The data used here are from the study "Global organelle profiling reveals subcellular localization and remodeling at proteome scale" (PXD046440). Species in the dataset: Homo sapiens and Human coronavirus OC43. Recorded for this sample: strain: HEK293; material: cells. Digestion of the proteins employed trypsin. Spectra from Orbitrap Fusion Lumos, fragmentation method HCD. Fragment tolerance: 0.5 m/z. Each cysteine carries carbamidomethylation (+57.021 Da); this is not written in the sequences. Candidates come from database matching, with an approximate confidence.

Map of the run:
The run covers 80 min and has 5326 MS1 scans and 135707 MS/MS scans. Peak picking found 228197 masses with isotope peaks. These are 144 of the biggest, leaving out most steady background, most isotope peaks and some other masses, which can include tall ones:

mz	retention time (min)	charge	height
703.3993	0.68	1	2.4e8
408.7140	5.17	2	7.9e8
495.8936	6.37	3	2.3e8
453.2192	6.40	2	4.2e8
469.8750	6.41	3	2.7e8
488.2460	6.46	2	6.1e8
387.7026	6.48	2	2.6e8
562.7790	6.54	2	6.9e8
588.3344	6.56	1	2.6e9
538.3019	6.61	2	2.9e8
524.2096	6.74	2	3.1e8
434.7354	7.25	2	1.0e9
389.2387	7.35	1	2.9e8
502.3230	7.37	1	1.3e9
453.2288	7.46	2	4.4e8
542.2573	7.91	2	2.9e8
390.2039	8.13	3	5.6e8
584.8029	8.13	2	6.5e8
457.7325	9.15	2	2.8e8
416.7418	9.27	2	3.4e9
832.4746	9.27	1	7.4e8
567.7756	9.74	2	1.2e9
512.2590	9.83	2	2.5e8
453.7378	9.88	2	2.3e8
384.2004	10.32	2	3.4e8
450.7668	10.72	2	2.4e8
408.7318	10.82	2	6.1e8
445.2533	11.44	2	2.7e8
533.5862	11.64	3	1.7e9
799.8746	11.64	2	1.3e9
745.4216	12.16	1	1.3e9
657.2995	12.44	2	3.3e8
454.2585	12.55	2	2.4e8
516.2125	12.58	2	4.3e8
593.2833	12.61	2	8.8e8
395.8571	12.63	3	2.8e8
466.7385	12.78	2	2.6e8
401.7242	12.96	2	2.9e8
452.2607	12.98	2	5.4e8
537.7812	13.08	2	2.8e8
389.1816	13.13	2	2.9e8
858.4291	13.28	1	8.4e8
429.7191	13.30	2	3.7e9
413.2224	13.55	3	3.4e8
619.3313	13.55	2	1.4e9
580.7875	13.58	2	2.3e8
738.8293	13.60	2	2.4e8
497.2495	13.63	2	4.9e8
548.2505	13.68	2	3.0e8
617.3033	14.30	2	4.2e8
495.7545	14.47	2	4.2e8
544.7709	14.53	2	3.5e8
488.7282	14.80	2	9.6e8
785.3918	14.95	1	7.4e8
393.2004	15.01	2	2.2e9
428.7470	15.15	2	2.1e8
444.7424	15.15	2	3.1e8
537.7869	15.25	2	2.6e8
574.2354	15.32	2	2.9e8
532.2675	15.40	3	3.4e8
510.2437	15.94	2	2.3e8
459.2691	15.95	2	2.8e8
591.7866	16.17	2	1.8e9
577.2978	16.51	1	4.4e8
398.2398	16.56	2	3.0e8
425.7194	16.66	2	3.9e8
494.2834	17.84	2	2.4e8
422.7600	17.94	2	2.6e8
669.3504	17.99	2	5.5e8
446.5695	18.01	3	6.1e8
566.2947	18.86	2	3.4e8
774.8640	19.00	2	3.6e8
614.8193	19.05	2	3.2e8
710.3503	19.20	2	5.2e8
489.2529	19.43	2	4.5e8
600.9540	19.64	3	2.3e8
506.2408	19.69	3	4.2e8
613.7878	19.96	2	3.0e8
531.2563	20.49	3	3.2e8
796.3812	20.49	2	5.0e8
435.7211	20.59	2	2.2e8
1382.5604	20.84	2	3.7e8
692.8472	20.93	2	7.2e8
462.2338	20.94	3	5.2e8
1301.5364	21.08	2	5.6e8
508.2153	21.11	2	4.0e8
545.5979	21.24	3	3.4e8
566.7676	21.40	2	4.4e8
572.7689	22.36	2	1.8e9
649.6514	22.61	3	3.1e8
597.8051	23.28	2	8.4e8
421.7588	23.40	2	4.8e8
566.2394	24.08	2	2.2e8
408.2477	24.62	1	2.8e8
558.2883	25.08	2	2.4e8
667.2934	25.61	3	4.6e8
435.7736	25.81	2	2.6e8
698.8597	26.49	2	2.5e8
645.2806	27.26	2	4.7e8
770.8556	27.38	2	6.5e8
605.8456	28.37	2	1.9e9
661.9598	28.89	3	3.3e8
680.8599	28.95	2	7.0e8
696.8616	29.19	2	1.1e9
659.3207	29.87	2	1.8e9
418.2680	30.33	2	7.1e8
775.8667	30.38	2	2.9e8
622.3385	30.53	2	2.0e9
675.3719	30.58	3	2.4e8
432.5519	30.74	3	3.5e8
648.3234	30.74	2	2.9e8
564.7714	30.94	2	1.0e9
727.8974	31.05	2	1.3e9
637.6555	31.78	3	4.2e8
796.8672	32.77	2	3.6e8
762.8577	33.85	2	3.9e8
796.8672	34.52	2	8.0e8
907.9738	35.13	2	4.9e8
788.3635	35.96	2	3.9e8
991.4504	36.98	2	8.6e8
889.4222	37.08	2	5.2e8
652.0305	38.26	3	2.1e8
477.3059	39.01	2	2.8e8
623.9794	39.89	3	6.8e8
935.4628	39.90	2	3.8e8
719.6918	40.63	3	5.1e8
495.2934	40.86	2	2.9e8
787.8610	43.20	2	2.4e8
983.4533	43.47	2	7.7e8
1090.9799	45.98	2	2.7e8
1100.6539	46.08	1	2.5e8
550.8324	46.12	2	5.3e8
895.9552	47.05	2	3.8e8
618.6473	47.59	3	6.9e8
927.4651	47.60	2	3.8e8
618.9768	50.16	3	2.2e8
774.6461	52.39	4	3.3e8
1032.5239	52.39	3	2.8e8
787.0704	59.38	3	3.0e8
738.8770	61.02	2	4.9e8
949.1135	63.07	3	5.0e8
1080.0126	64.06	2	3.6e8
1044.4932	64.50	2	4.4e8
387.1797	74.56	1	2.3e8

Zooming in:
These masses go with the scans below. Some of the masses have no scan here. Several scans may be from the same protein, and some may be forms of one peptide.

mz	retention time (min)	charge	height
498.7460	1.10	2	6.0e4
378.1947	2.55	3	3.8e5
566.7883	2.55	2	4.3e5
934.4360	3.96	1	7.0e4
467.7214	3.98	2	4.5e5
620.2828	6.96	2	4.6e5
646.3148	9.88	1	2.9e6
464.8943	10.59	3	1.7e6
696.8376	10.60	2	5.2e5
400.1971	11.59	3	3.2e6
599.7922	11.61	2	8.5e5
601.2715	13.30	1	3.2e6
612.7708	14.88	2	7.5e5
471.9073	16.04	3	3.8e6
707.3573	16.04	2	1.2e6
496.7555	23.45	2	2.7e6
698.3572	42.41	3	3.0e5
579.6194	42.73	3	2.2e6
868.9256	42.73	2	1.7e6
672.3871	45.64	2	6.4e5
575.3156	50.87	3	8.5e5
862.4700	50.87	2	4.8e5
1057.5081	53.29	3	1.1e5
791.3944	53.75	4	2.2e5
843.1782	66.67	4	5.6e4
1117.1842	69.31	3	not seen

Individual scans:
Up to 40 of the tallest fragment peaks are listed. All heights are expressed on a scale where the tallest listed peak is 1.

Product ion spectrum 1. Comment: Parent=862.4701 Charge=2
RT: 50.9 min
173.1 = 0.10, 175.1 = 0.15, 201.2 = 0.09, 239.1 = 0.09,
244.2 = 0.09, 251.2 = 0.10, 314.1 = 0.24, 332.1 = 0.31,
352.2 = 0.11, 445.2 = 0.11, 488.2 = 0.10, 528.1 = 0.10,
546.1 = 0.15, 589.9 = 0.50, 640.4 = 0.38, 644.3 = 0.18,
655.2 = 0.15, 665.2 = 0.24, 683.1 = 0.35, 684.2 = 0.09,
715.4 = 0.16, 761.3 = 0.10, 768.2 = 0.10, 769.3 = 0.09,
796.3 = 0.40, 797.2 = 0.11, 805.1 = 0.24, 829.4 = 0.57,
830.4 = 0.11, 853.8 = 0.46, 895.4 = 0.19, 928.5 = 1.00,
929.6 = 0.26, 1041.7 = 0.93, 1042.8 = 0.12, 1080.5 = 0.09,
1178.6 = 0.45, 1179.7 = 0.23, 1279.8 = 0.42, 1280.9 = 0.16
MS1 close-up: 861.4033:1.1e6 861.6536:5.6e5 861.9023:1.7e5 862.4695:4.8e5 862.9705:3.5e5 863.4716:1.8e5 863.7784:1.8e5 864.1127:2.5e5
Peak labels: y9 at 928.5; y10 at 1041.7; y8 at 829.4; y11 2+ at 589.9; p-H2O 2+ at 853.8; y11 at 1178.6; y12 at 1279.8; b7 at 796.3; y12 2+ at 640.4; b6 at 683.1; b3 at 332.1; y9 isotope at 929.6; y15 2+ at 805.1; b6-H2O at 665.2; b3-H2O at 314.1; y11 isotope at 1179.7; b8 at 895.4; y6 at 644.3; y7 at 715.4; y12 isotope at 1280.9; b5 at 546.1; a6 at 655.2; y1 or a2 at 175.1; y10 isotope at 1042.8; b4 at 445.2; y8 isotope at 830.4; b7 isotope at 797.2; b5-H2O at 528.1; y4 at 488.2; a7 at 768.2; y14 2+ at 761.3; b10 at 1080.5; b6 isotope at 684.2
Candidate sequences: {"DSEITHLVNAGVLTVR": "very high, 99%"}
From: Winged helix repair factor 1 (WHR1, P49842)

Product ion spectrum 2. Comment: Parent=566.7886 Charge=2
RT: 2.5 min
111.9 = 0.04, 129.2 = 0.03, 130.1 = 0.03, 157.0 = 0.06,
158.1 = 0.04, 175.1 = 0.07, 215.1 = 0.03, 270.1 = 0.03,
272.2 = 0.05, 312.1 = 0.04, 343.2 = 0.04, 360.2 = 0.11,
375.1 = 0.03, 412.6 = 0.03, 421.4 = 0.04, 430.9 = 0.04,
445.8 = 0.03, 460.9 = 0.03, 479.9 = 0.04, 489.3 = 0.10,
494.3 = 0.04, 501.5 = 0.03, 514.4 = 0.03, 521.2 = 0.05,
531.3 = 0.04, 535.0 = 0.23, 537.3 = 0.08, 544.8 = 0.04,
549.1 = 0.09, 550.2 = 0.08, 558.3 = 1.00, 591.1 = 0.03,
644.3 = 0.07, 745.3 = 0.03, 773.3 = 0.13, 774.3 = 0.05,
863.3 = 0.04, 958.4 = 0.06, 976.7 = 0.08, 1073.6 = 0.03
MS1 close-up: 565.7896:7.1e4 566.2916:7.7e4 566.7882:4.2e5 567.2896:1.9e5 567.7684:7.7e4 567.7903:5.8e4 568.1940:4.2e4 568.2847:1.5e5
Peak labels: b7 at 773.3; y4 at 360.2; y5 at 489.3; b6 at 644.3; y1 at 175.1; y3-NH3 at 272.2; b7 isotope at 774.3; y4-NH3 at 343.2; y9 at 863.3; a1 at 129.2; b2 at 270.1; y2-NH3 at 215.1
Candidate sequences: {"RLGSTEEAGGR": "very high, 99%"}
From: Transmembrane protein 41A (TMEM41A, Q96HV5)

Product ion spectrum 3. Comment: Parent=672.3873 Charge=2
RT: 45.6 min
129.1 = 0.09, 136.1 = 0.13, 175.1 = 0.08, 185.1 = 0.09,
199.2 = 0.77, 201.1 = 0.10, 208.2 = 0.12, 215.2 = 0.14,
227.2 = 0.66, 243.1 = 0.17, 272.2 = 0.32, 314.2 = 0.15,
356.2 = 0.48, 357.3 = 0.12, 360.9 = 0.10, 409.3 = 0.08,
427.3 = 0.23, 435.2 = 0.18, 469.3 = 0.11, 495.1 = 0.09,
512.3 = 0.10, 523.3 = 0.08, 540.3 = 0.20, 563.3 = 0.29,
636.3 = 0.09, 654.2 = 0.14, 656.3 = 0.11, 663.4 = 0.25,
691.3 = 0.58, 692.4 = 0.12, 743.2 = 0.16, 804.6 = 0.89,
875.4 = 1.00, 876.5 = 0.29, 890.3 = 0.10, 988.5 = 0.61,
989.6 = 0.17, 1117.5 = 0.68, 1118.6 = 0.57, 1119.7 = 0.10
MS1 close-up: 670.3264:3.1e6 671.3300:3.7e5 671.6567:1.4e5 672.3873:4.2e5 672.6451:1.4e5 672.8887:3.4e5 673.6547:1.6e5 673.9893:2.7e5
Peak labels: y7 at 875.4; y6 at 804.6; a2 at 199.2; y9 at 1117.5; b2 at 227.2; y8 at 988.5; y5 at 691.3; y9 isotope at 1118.6; b3 at 356.2; y2 at 272.2; y7 isotope at 876.5; y4 at 563.3; p-H2O 2+ at 663.4; b5 at 540.3; y3 at 435.2; y8 isotope at 989.6; Y immonium at 136.1; b3 isotope at 357.3; y5 isotope at 692.4; b4 at 469.3; a5 at 512.3; y8 2+ at 495.1; y1 at 175.1
Candidate sequences: {"LLELALQQYPR": "very high, 99%"}
From: DnaJ homolog subfamily C member 1 (DNAJC1, Q96KC8)

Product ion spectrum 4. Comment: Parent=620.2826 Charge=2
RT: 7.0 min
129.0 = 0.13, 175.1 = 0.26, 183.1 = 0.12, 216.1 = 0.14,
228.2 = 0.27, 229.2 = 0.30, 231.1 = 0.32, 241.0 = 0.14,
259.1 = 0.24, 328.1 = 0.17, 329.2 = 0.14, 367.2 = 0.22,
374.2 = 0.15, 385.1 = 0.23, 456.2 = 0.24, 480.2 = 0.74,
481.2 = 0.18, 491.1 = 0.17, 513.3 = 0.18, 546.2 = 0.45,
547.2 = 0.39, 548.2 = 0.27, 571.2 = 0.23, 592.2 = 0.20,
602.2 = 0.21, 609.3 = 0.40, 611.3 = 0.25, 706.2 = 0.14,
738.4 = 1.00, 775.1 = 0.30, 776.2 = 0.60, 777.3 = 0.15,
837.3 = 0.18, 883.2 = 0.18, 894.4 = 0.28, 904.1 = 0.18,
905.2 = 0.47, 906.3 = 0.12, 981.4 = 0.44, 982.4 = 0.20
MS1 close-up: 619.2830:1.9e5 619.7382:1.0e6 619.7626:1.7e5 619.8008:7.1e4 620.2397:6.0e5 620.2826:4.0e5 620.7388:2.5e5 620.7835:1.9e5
Peak labels: y6 at 738.4; y4 at 480.2; y9 at 981.4; y5 at 609.3; a2 at 231.1; y8 at 894.4; y1 at 175.1; p-H2O 2+ at 611.3; b2 at 259.1; b4-H2O at 385.1; y9 isotope at 982.4; y5-NH3 at 592.2; y4 isotope at 481.2; y7 at 837.3; b3-H2O at 328.1; y9 2+ at 491.1; b2-H2O at 241.0
Candidate sequences: {"EESGVEEPAHR": "very high, 99%"}
From: Phosphatidylinositol-3,5-bisphosphate 3-phosphatase MTMR3 (MTMR3, Q13615)

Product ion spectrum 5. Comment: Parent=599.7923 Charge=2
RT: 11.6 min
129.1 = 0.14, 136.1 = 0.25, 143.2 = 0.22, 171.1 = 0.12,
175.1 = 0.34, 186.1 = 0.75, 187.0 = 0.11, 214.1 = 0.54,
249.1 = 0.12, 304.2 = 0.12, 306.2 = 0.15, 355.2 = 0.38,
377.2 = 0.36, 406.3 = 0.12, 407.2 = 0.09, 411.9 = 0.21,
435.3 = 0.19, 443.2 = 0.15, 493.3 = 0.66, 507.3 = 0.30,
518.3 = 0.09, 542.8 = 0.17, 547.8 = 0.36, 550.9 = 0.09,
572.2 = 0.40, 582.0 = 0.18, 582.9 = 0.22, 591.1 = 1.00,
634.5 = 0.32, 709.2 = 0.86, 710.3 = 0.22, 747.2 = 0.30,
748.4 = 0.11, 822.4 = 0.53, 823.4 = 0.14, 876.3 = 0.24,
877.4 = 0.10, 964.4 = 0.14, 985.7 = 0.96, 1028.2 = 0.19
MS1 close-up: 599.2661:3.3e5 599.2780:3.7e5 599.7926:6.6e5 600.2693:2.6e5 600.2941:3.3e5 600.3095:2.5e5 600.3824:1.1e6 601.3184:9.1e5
Peak labels: p-H2O 2+ at 591.1; y5 at 709.2; a2 at 186.1; y7 2+ at 493.3; b2 at 214.1; y6 at 822.4; y4 at 572.2; y5 2+ at 355.2; b3 at 377.2; y1 at 175.1; Y immonium at 136.1; y5 isotope at 710.3; y6 2+ at 411.9; y8 2+ at 542.8; y3 at 443.2; y6 isotope at 823.4
Candidate sequences: {"NVYLHEMHR": "very high, 99%"}
From: Microtubule-associated protein 9 (MAP9, Q49MG5)

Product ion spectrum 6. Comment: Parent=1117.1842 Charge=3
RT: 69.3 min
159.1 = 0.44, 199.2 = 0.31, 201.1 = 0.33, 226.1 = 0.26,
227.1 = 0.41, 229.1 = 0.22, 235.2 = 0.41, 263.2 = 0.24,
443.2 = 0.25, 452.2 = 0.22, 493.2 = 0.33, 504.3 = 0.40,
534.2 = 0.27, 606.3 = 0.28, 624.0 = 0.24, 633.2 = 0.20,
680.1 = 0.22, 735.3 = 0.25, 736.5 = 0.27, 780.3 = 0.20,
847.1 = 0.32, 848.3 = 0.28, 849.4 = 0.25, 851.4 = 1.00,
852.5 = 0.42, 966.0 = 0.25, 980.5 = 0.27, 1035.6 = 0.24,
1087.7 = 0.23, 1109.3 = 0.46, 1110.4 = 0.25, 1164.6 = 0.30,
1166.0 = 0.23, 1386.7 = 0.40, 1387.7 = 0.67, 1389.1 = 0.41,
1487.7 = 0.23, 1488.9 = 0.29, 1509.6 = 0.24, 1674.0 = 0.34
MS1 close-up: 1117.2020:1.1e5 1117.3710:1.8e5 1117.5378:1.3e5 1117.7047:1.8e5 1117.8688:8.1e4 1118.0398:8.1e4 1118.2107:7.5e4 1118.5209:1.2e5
Peak labels: y7 at 851.4; y9 at 1109.3; y7 isotope at 852.5; b2-H2O at 201.1; y8 at 980.5; y4 at 534.2; b12 2+ at 735.3; y9 isotope at 1110.4; y2-NH3 at 229.1; y6 at 780.3; y5 at 633.2
Candidate sequences: {"FAQENELM(+15.99)FLETSALTGENVEEAFVQCAR": "low, 60%"}
From: Ras-related protein Rab-4A (RAB4A, P20338), if the peptide is right

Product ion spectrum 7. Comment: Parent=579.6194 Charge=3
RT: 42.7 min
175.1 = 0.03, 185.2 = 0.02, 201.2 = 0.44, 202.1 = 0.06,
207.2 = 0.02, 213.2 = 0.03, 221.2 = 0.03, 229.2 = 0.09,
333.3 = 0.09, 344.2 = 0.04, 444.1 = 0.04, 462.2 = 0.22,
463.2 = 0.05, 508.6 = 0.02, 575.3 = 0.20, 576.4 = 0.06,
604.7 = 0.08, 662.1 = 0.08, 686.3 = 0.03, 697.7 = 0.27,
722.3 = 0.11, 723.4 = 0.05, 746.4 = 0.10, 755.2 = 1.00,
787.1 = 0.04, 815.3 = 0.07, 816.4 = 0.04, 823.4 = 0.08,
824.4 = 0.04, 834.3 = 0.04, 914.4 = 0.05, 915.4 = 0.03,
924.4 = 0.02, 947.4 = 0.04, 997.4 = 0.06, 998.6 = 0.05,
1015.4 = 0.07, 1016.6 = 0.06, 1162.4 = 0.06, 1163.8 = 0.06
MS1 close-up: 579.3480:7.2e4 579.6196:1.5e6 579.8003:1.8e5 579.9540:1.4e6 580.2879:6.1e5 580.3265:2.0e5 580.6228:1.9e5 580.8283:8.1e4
Peak labels: y13 2+ at 755.2; a2 at 201.2; y12 2+ at 697.7; y4 at 462.2; y5 at 575.3; y6 at 722.3; y3 at 333.3; b2 at 229.2; y7 at 823.4; b7 at 815.3; b9 at 1015.4; y5 isotope at 576.4; b9-H2O at 997.4; b10 at 1162.4; b8 at 914.4; y6 isotope at 723.4; y4 isotope at 463.2; y7 isotope at 824.4; b7 isotope at 816.4; y4-H2O at 444.1; b3 at 344.2; b8 isotope at 915.4; y1 at 175.1; b6 at 686.3
Candidate sequences: {"DLDADREVTFLEASR": "very high, 99%"}
From: Ras-related protein Rab-4A (RAB4A, P20338)

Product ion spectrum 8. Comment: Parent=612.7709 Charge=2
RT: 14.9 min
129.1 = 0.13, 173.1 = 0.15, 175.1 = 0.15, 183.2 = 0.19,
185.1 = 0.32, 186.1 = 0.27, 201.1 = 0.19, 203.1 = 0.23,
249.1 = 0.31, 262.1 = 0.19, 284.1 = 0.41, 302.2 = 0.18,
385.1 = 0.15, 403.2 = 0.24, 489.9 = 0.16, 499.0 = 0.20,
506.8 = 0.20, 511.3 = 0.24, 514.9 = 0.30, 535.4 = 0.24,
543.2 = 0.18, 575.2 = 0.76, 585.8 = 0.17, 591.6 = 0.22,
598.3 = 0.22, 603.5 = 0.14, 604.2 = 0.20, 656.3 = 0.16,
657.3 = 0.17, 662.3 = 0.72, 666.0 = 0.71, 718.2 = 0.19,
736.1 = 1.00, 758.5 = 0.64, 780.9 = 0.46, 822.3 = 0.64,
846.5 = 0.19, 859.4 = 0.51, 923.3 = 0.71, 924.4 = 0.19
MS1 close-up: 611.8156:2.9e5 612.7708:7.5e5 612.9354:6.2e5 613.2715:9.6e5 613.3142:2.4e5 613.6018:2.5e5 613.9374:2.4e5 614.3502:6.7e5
Peak labels: y5 at 575.2; y6 at 662.3; y8 at 923.3; y7 at 822.3; b3-H2O at 284.1; b2-H2O at 185.1; b4 at 403.2; b2 at 203.1; y8 isotope at 924.4; b3 at 302.2; b4-H2O at 385.1; y1 or a2 at 175.1
Candidate sequences: {"DSVTCSPGM(+15.99)VR": "very high, 99%"}
From: DnaJ homolog subfamily C member 1 (DNAJC1, Q96KC8)

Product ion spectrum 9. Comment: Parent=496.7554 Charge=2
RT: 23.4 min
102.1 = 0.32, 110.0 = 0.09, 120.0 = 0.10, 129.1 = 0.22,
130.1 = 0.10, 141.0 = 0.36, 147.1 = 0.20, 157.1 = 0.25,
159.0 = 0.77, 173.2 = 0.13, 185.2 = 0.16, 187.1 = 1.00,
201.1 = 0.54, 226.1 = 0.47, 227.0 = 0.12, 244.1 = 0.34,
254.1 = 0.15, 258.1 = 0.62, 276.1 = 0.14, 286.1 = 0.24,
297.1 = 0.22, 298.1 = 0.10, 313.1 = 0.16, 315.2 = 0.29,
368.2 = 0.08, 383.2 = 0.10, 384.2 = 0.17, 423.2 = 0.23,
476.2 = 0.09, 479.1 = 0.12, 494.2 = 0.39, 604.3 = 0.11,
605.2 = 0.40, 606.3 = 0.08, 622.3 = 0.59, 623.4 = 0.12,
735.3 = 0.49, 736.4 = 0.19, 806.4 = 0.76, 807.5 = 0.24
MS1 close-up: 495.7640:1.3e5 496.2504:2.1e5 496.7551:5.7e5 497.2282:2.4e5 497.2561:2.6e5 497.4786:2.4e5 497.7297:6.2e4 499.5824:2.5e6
Peak labels: b2 at 187.1; a2 at 159.0; y7 at 806.4; b3 at 258.1; y5 at 622.3; y6 at 735.3; y4 at 494.2; y7 isotope at 807.5; y3 at 423.2; y1-H2O at 129.1; y1 at 147.1; y6 isotope at 736.4; y2 at 276.1; y5 isotope at 623.4; y5-H2O at 604.3; F immonium at 120.0; y6 2+ at 368.2
Candidate sequences: {"GEALQAFEK": "very high, 99%"}
From: Microtubule-associated protein 9 (MAP9, Q49MG5)

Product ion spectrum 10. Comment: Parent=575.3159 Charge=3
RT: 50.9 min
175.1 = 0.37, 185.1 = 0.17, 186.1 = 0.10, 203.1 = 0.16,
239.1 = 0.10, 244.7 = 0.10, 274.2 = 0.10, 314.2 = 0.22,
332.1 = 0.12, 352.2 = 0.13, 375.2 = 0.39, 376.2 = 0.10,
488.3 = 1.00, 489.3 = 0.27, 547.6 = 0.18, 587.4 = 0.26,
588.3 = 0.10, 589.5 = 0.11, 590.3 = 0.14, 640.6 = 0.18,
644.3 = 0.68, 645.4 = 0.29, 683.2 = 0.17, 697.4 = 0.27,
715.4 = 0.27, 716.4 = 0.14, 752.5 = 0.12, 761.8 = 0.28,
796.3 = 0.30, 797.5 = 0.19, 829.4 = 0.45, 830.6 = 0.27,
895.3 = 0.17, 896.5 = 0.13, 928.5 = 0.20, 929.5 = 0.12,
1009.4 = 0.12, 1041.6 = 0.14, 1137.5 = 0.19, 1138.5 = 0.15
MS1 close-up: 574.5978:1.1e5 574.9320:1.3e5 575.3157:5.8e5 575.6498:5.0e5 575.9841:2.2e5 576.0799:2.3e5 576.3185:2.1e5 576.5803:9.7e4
Same neutral mass as scan 1, at another charge and at about the same time. The peaks in common include that scan's y6, y7, y8, y9, y10, y11 2+, y12 2+ and y14 2+.
Peak labels: y4 at 488.3; y6 at 644.3; y8 at 829.4; y3 at 375.2; y1 at 175.1; b7 at 796.3; y6 isotope at 645.4; y14 2+ at 761.8; y4 isotope at 489.3; y7-H2O or y13 2+ at 697.4; y8 isotope at 830.6; y7 at 715.4; y5 at 587.4; y9 at 928.5; b11 at 1137.5; y12 2+ at 640.6; b8 at 895.3; b6 at 683.2; b2 at 203.1; b11 isotope at 1138.5; y10 at 1041.6; y7 isotope at 716.4; y11 2+ at 590.3; b9 at 1009.4; y14-H2O 2+ at 752.5; b3 at 332.1; y9 isotope at 929.5; y2 at 274.2; y5 isotope at 588.3; y4 2+ at 244.7; y3 isotope at 376.2
Candidate sequences: {"DSEITHLVNAGVLTVR": "very high, 99%"}
From: Winged helix repair factor 1 (WHR1, P49842)

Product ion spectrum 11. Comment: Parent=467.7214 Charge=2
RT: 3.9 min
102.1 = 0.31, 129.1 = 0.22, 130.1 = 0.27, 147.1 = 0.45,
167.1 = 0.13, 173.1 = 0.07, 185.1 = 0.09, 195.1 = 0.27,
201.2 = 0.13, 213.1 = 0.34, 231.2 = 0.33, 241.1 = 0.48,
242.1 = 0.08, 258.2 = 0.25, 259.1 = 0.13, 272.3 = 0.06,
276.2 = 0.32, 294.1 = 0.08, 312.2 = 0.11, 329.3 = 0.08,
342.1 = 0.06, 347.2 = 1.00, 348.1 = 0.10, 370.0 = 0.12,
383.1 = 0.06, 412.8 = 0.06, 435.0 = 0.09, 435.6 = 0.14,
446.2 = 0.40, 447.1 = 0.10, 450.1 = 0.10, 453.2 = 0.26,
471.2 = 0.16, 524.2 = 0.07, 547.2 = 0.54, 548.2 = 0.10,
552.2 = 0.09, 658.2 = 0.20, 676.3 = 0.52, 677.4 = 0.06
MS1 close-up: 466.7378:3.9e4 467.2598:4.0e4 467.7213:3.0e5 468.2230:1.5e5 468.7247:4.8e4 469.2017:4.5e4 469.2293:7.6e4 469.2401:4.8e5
Peak labels: y3 at 347.2; y5 at 547.2; y6 at 676.3; b2-H2O at 241.1; y1 at 147.1; y4 at 446.2; a2 at 231.2; y2 at 276.2; a1 at 102.1; y1-NH3 at 130.1; y2-H2O at 258.2; y1-H2O at 129.1; y6-H2O at 658.2; b4-H2O at 471.2; b3-H2O at 370.0; y4 isotope at 447.1; y5 isotope at 548.2; y3-H2O at 329.3; y6 isotope at 677.4
Candidate sequences: {"EEETVAEK": "very high, 99%"}
From: Microtubule-associated protein 9 (MAP9, Q49MG5)

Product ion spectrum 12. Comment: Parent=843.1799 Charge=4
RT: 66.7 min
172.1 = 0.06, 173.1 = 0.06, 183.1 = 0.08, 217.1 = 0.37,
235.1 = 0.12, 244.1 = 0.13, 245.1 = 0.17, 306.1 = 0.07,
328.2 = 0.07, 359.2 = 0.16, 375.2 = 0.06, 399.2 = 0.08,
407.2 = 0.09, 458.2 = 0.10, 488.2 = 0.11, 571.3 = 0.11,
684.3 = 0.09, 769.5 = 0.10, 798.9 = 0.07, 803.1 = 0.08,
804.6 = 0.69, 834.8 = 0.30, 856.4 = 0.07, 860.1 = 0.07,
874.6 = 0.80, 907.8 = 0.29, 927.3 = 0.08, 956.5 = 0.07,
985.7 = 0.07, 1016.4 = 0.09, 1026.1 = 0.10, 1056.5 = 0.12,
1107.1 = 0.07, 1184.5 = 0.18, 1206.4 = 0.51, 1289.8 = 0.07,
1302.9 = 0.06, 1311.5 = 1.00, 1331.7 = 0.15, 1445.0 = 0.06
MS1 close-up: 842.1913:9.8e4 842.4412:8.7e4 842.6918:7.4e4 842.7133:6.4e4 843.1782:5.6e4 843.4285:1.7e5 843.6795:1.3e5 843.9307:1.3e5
Peak labels: a2 at 217.1; b21-H2O 2+ at 1184.5; b2 at 245.1; y3 at 359.2; y2-H2O at 244.1; y5 at 571.3; b5 at 488.2; y4 at 458.2; y14 2+ at 769.5; y7 2+ at 407.2; y18-NH3 2+ or y18-H2O 2+ at 1016.4; y6 at 684.3; b4-H2O at 399.2; b3-H2O at 328.2
Candidate sequences: {"MITAAYVPLPTYHNLFPDSMTATQLLVPSR with a sodium ion in place of a proton (+21.982 Da); the site is not settled": "low, 40%"}
From: RNA-binding protein 39 (RBM39, Q14498), if the peptide is right

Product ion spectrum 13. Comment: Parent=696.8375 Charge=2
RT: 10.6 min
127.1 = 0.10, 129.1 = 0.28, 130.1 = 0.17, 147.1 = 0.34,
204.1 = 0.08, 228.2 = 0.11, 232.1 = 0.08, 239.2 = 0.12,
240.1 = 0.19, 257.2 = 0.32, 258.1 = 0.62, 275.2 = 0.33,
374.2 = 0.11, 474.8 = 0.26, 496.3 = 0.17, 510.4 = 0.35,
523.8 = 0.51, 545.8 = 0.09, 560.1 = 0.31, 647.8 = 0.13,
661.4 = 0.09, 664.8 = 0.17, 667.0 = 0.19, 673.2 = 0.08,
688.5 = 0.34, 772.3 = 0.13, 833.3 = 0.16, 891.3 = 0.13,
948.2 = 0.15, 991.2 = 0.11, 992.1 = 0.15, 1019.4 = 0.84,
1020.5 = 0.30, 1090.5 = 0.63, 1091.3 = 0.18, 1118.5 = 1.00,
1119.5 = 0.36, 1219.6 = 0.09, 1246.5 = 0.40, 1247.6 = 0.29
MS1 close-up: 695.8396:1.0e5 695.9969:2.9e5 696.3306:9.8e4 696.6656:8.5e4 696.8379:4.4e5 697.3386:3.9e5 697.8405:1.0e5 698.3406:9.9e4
Peak labels: b11 at 1118.5; b10 at 1019.4; y2-NH3 at 258.1; y10 2+ at 523.8; b12 at 1246.5; b11 isotope at 1119.5; b10 2+ at 510.4; y1 at 147.1; y2 at 275.2; y2-H2O at 257.2; b5 at 560.1; b10 isotope at 1020.5; b12 isotope at 1247.6; y1-H2O at 129.1; b9 2+ at 474.8; y8 at 833.3; b9 at 948.2; b8 at 891.3; y3 at 374.2; y12 2+ at 661.4; b2 at 232.1; a2 at 204.1
Candidate sequences: {"ACDGRPYAGAVQK": "very high, 99%"}
From: Winged helix repair factor 1 (WHR1, P49842)

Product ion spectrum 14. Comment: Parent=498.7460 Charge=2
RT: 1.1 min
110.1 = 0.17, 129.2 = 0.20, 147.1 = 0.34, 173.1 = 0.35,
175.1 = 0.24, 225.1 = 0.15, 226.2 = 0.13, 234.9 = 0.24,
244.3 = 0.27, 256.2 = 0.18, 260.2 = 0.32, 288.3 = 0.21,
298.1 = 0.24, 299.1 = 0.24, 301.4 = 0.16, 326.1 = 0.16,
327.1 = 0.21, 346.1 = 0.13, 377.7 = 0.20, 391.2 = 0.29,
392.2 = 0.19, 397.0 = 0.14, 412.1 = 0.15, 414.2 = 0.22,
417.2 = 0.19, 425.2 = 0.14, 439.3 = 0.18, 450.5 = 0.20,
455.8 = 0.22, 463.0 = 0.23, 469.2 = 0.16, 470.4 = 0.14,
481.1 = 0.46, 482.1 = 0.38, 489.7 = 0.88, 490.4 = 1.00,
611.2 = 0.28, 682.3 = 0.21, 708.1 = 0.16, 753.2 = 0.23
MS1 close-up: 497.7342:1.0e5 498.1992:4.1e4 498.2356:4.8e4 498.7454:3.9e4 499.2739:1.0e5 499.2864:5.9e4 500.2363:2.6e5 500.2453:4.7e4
Peak labels: p-H2O 2+ at 489.7; y5 at 611.2; b2 at 244.3; b3-NH3 at 298.1; y1 at 175.1; y7 at 753.2; y6 at 682.3; y3 at 417.2; H immonium at 110.1; b5-H2O at 425.2
Candidate sequences: {"QDAAGHIER": "very high, 99%"}
From: Zinc finger protein 106 (ZNF106, Q9H2Y7)

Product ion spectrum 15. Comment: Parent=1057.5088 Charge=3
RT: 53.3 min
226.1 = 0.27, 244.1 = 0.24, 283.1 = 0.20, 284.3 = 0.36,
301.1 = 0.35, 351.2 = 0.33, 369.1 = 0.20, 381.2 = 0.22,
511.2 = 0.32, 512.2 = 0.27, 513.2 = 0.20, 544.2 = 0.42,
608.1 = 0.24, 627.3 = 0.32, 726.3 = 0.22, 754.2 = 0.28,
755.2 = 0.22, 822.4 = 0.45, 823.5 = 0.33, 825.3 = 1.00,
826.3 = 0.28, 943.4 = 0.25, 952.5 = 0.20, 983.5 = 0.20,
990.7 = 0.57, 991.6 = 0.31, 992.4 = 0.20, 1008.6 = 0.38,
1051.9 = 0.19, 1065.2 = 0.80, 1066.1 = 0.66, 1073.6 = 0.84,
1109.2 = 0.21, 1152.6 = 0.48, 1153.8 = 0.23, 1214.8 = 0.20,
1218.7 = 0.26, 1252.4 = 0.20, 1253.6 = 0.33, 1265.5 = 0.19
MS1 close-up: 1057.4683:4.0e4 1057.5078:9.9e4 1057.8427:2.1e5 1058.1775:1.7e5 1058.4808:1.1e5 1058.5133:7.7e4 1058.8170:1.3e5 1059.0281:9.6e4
Peak labels: y18 2+ at 1065.2; y8 at 990.7; y2 at 284.3; b3 at 301.1; b5-H2O at 511.2; y5 at 627.3; y8 isotope at 991.6; b2-H2O at 226.1; a9 at 943.4; b2 at 244.1; y6 at 726.3; b12 at 1252.4; b3-H2O at 283.1; p-H2O 3+ at 1051.9; y22 2+ at 1265.5
Candidate sequences: {"ENGIDIIESAPLEQTNNDNLTYVDEVHK": "high, 90%"}
From: Ankyrin repeat domain-containing protein 26 (ANKRD26, Q9UPS8)

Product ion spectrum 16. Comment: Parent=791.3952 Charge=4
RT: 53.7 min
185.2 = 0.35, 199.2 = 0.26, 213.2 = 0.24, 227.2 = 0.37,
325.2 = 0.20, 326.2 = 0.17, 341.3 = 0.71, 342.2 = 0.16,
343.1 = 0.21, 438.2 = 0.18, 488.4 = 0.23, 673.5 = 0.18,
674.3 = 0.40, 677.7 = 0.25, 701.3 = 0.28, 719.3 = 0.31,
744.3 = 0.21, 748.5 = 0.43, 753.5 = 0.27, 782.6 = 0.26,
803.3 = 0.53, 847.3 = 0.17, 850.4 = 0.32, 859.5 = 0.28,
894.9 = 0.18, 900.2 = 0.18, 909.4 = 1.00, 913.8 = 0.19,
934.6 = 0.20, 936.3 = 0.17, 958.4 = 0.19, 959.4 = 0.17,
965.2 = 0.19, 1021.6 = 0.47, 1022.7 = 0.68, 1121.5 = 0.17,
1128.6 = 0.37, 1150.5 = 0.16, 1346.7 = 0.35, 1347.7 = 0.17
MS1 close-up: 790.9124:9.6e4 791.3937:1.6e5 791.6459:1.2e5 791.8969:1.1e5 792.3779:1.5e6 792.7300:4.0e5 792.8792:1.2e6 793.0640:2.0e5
Peak labels: b15 2+ at 909.4; y3 at 341.3; y9 at 1021.6; y6 at 748.5; y2-NH3 at 227.2; a2 at 185.2; y12 at 1346.7; b14-H2O 2+ at 850.4; b14 2+ at 859.5; b2 at 213.2; y4 at 488.4; y8 at 934.6; b8 at 958.4; b15-H2O 2+ or y23 3+ at 900.2; y12 isotope at 1347.7
Candidate sequences: {"IVPRDCGCKPCICTVPEVSSVFIFPPK": "high, 90%"}

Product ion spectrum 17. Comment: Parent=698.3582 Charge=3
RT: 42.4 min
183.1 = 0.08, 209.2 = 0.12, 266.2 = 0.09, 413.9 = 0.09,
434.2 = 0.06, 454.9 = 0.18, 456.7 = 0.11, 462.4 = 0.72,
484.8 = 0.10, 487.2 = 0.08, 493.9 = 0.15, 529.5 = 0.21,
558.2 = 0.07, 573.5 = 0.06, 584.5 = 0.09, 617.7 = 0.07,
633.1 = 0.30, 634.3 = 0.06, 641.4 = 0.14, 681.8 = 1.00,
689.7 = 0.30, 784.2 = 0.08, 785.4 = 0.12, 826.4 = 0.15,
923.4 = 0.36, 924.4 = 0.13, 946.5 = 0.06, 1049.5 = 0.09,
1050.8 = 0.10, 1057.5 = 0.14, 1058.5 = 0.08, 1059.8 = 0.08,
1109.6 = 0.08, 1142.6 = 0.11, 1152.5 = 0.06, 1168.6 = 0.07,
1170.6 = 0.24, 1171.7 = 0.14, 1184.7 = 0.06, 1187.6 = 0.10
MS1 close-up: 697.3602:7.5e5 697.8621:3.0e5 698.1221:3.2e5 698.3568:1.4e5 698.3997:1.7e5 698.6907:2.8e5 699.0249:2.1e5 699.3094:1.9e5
Peak labels: y8 2+ at 462.4; y8 at 923.4; b10 at 1170.6; b9 2+ at 529.5; y7 at 826.4; b8 2+ at 493.9; b9 at 1057.5; b5 at 641.4; b10 isotope at 1171.7; y8 isotope at 924.4; y7 2+ at 413.9; a2 at 266.2; b9 isotope at 1058.5; b10-H2O at 1152.5
Candidate sequences: {"RHSFLESEALPPWSPPSR": "high, 90%"}
From: Microtubule-associated protein 9 (MAP9, Q49MG5)

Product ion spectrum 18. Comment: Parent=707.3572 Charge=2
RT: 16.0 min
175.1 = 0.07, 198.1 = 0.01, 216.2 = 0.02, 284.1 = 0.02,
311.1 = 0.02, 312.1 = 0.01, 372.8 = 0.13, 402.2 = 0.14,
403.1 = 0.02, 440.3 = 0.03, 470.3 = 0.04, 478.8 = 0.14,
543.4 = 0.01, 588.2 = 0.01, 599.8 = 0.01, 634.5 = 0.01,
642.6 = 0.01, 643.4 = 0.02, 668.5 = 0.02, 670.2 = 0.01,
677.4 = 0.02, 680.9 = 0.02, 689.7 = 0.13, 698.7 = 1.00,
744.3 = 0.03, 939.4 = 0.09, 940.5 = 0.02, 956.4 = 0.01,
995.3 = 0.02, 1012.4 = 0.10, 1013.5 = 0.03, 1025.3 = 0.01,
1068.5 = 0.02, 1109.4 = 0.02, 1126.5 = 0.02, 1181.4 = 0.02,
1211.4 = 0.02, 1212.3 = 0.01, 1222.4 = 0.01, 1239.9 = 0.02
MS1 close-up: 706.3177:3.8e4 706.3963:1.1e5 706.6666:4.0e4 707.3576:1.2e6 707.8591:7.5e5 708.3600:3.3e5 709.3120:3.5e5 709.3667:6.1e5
Peak labels: p-H2O 2+ at 698.7; y3 at 402.2; y8 2+ at 478.8; y6 2+ at 372.8; b9 at 1012.4; y8-NH3 at 939.4; y1 at 175.1; y6 at 744.3; b9 isotope at 1013.5; b4-H2O at 440.3; b11 at 1239.9; y9-NH3 at 1068.5; y11 2+ at 643.4; b2 at 216.2; y8-NH3 isotope at 940.5; y3 isotope at 403.1; b10 at 1126.5
Candidate sequences: {"QSIEPDRADNIR": "very high, 99%"}
From: Microtubule-associated protein 9 (MAP9, Q49MG5)

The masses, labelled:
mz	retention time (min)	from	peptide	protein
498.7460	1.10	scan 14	QDAAGHIER	ZNF106
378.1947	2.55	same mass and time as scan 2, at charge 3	RLGSTEEAGGR	TMEM41A
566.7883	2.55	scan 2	RLGSTEEAGGR	TMEM41A
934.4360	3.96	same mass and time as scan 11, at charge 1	EEETVAEK	MAP9
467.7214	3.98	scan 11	EEETVAEK	MAP9
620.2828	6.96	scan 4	EESGVEEPAHR	MTMR3
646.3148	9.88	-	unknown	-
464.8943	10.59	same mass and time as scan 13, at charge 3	ACDGRPYAGAVQK	WHR1
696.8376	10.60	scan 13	ACDGRPYAGAVQK	WHR1
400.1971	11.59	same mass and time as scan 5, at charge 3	NVYLHEMHR	MAP9
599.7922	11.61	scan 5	NVYLHEMHR	MAP9
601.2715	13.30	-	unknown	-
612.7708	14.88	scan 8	DSVTCSPGM(+15.99)VR	DNAJC1
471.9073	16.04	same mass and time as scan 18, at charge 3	QSIEPDRADNIR	MAP9
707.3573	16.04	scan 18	QSIEPDRADNIR	MAP9
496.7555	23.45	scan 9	GEALQAFEK	MAP9
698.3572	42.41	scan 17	RHSFLESEALPPWSPPSR	MAP9
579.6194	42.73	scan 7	DLDADREVTFLEASR	RAB4A
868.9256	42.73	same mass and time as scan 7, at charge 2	DLDADREVTFLEASR	RAB4A
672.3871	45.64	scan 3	LLELALQQYPR	DNAJC1
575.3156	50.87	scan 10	DSEITHLVNAGVLTVR	WHR1
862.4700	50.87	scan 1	DSEITHLVNAGVLTVR	WHR1
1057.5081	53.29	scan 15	ENGIDIIESAPLEQTNNDNLTYVDEVHK	ANKRD26
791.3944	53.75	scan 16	IVPRDCGCKPCICTVPEVSSVFIFPPK	-
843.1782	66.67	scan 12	MITAAYVPLPTYHNLFPDSMTATQLLVPSR + a sodium ion in place of a proton (+21.982 Da) (site open) (only a guess)	RBM39, if the peptide is right
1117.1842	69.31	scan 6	FAQENELM(+15.99)FLETSALTGENVEEAFVQCAR (uncertain)	RAB4A, if the peptide is right

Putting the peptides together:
- Scans 1, 10 and 13: 2 peptides of Winged helix repair factor 1 (WHR1, P49842). These scans cover residues 115-127 and 154-169 of its 254 residues.
- Scans 3 and 8: 2 peptides of DnaJ homolog subfamily C member 1 (DNAJC1, Q96KC8). These scans cover residues 376-386 and 504-514 of its 554 residues.
- Scans 5, 9, 11, 17 and 18: 5 peptides of Microtubule-associated protein 9 (MAP9, Q49MG5). These scans cover residues 414-425, 437-445, 510-518, 545-552 and 623-640 of its 647 residues.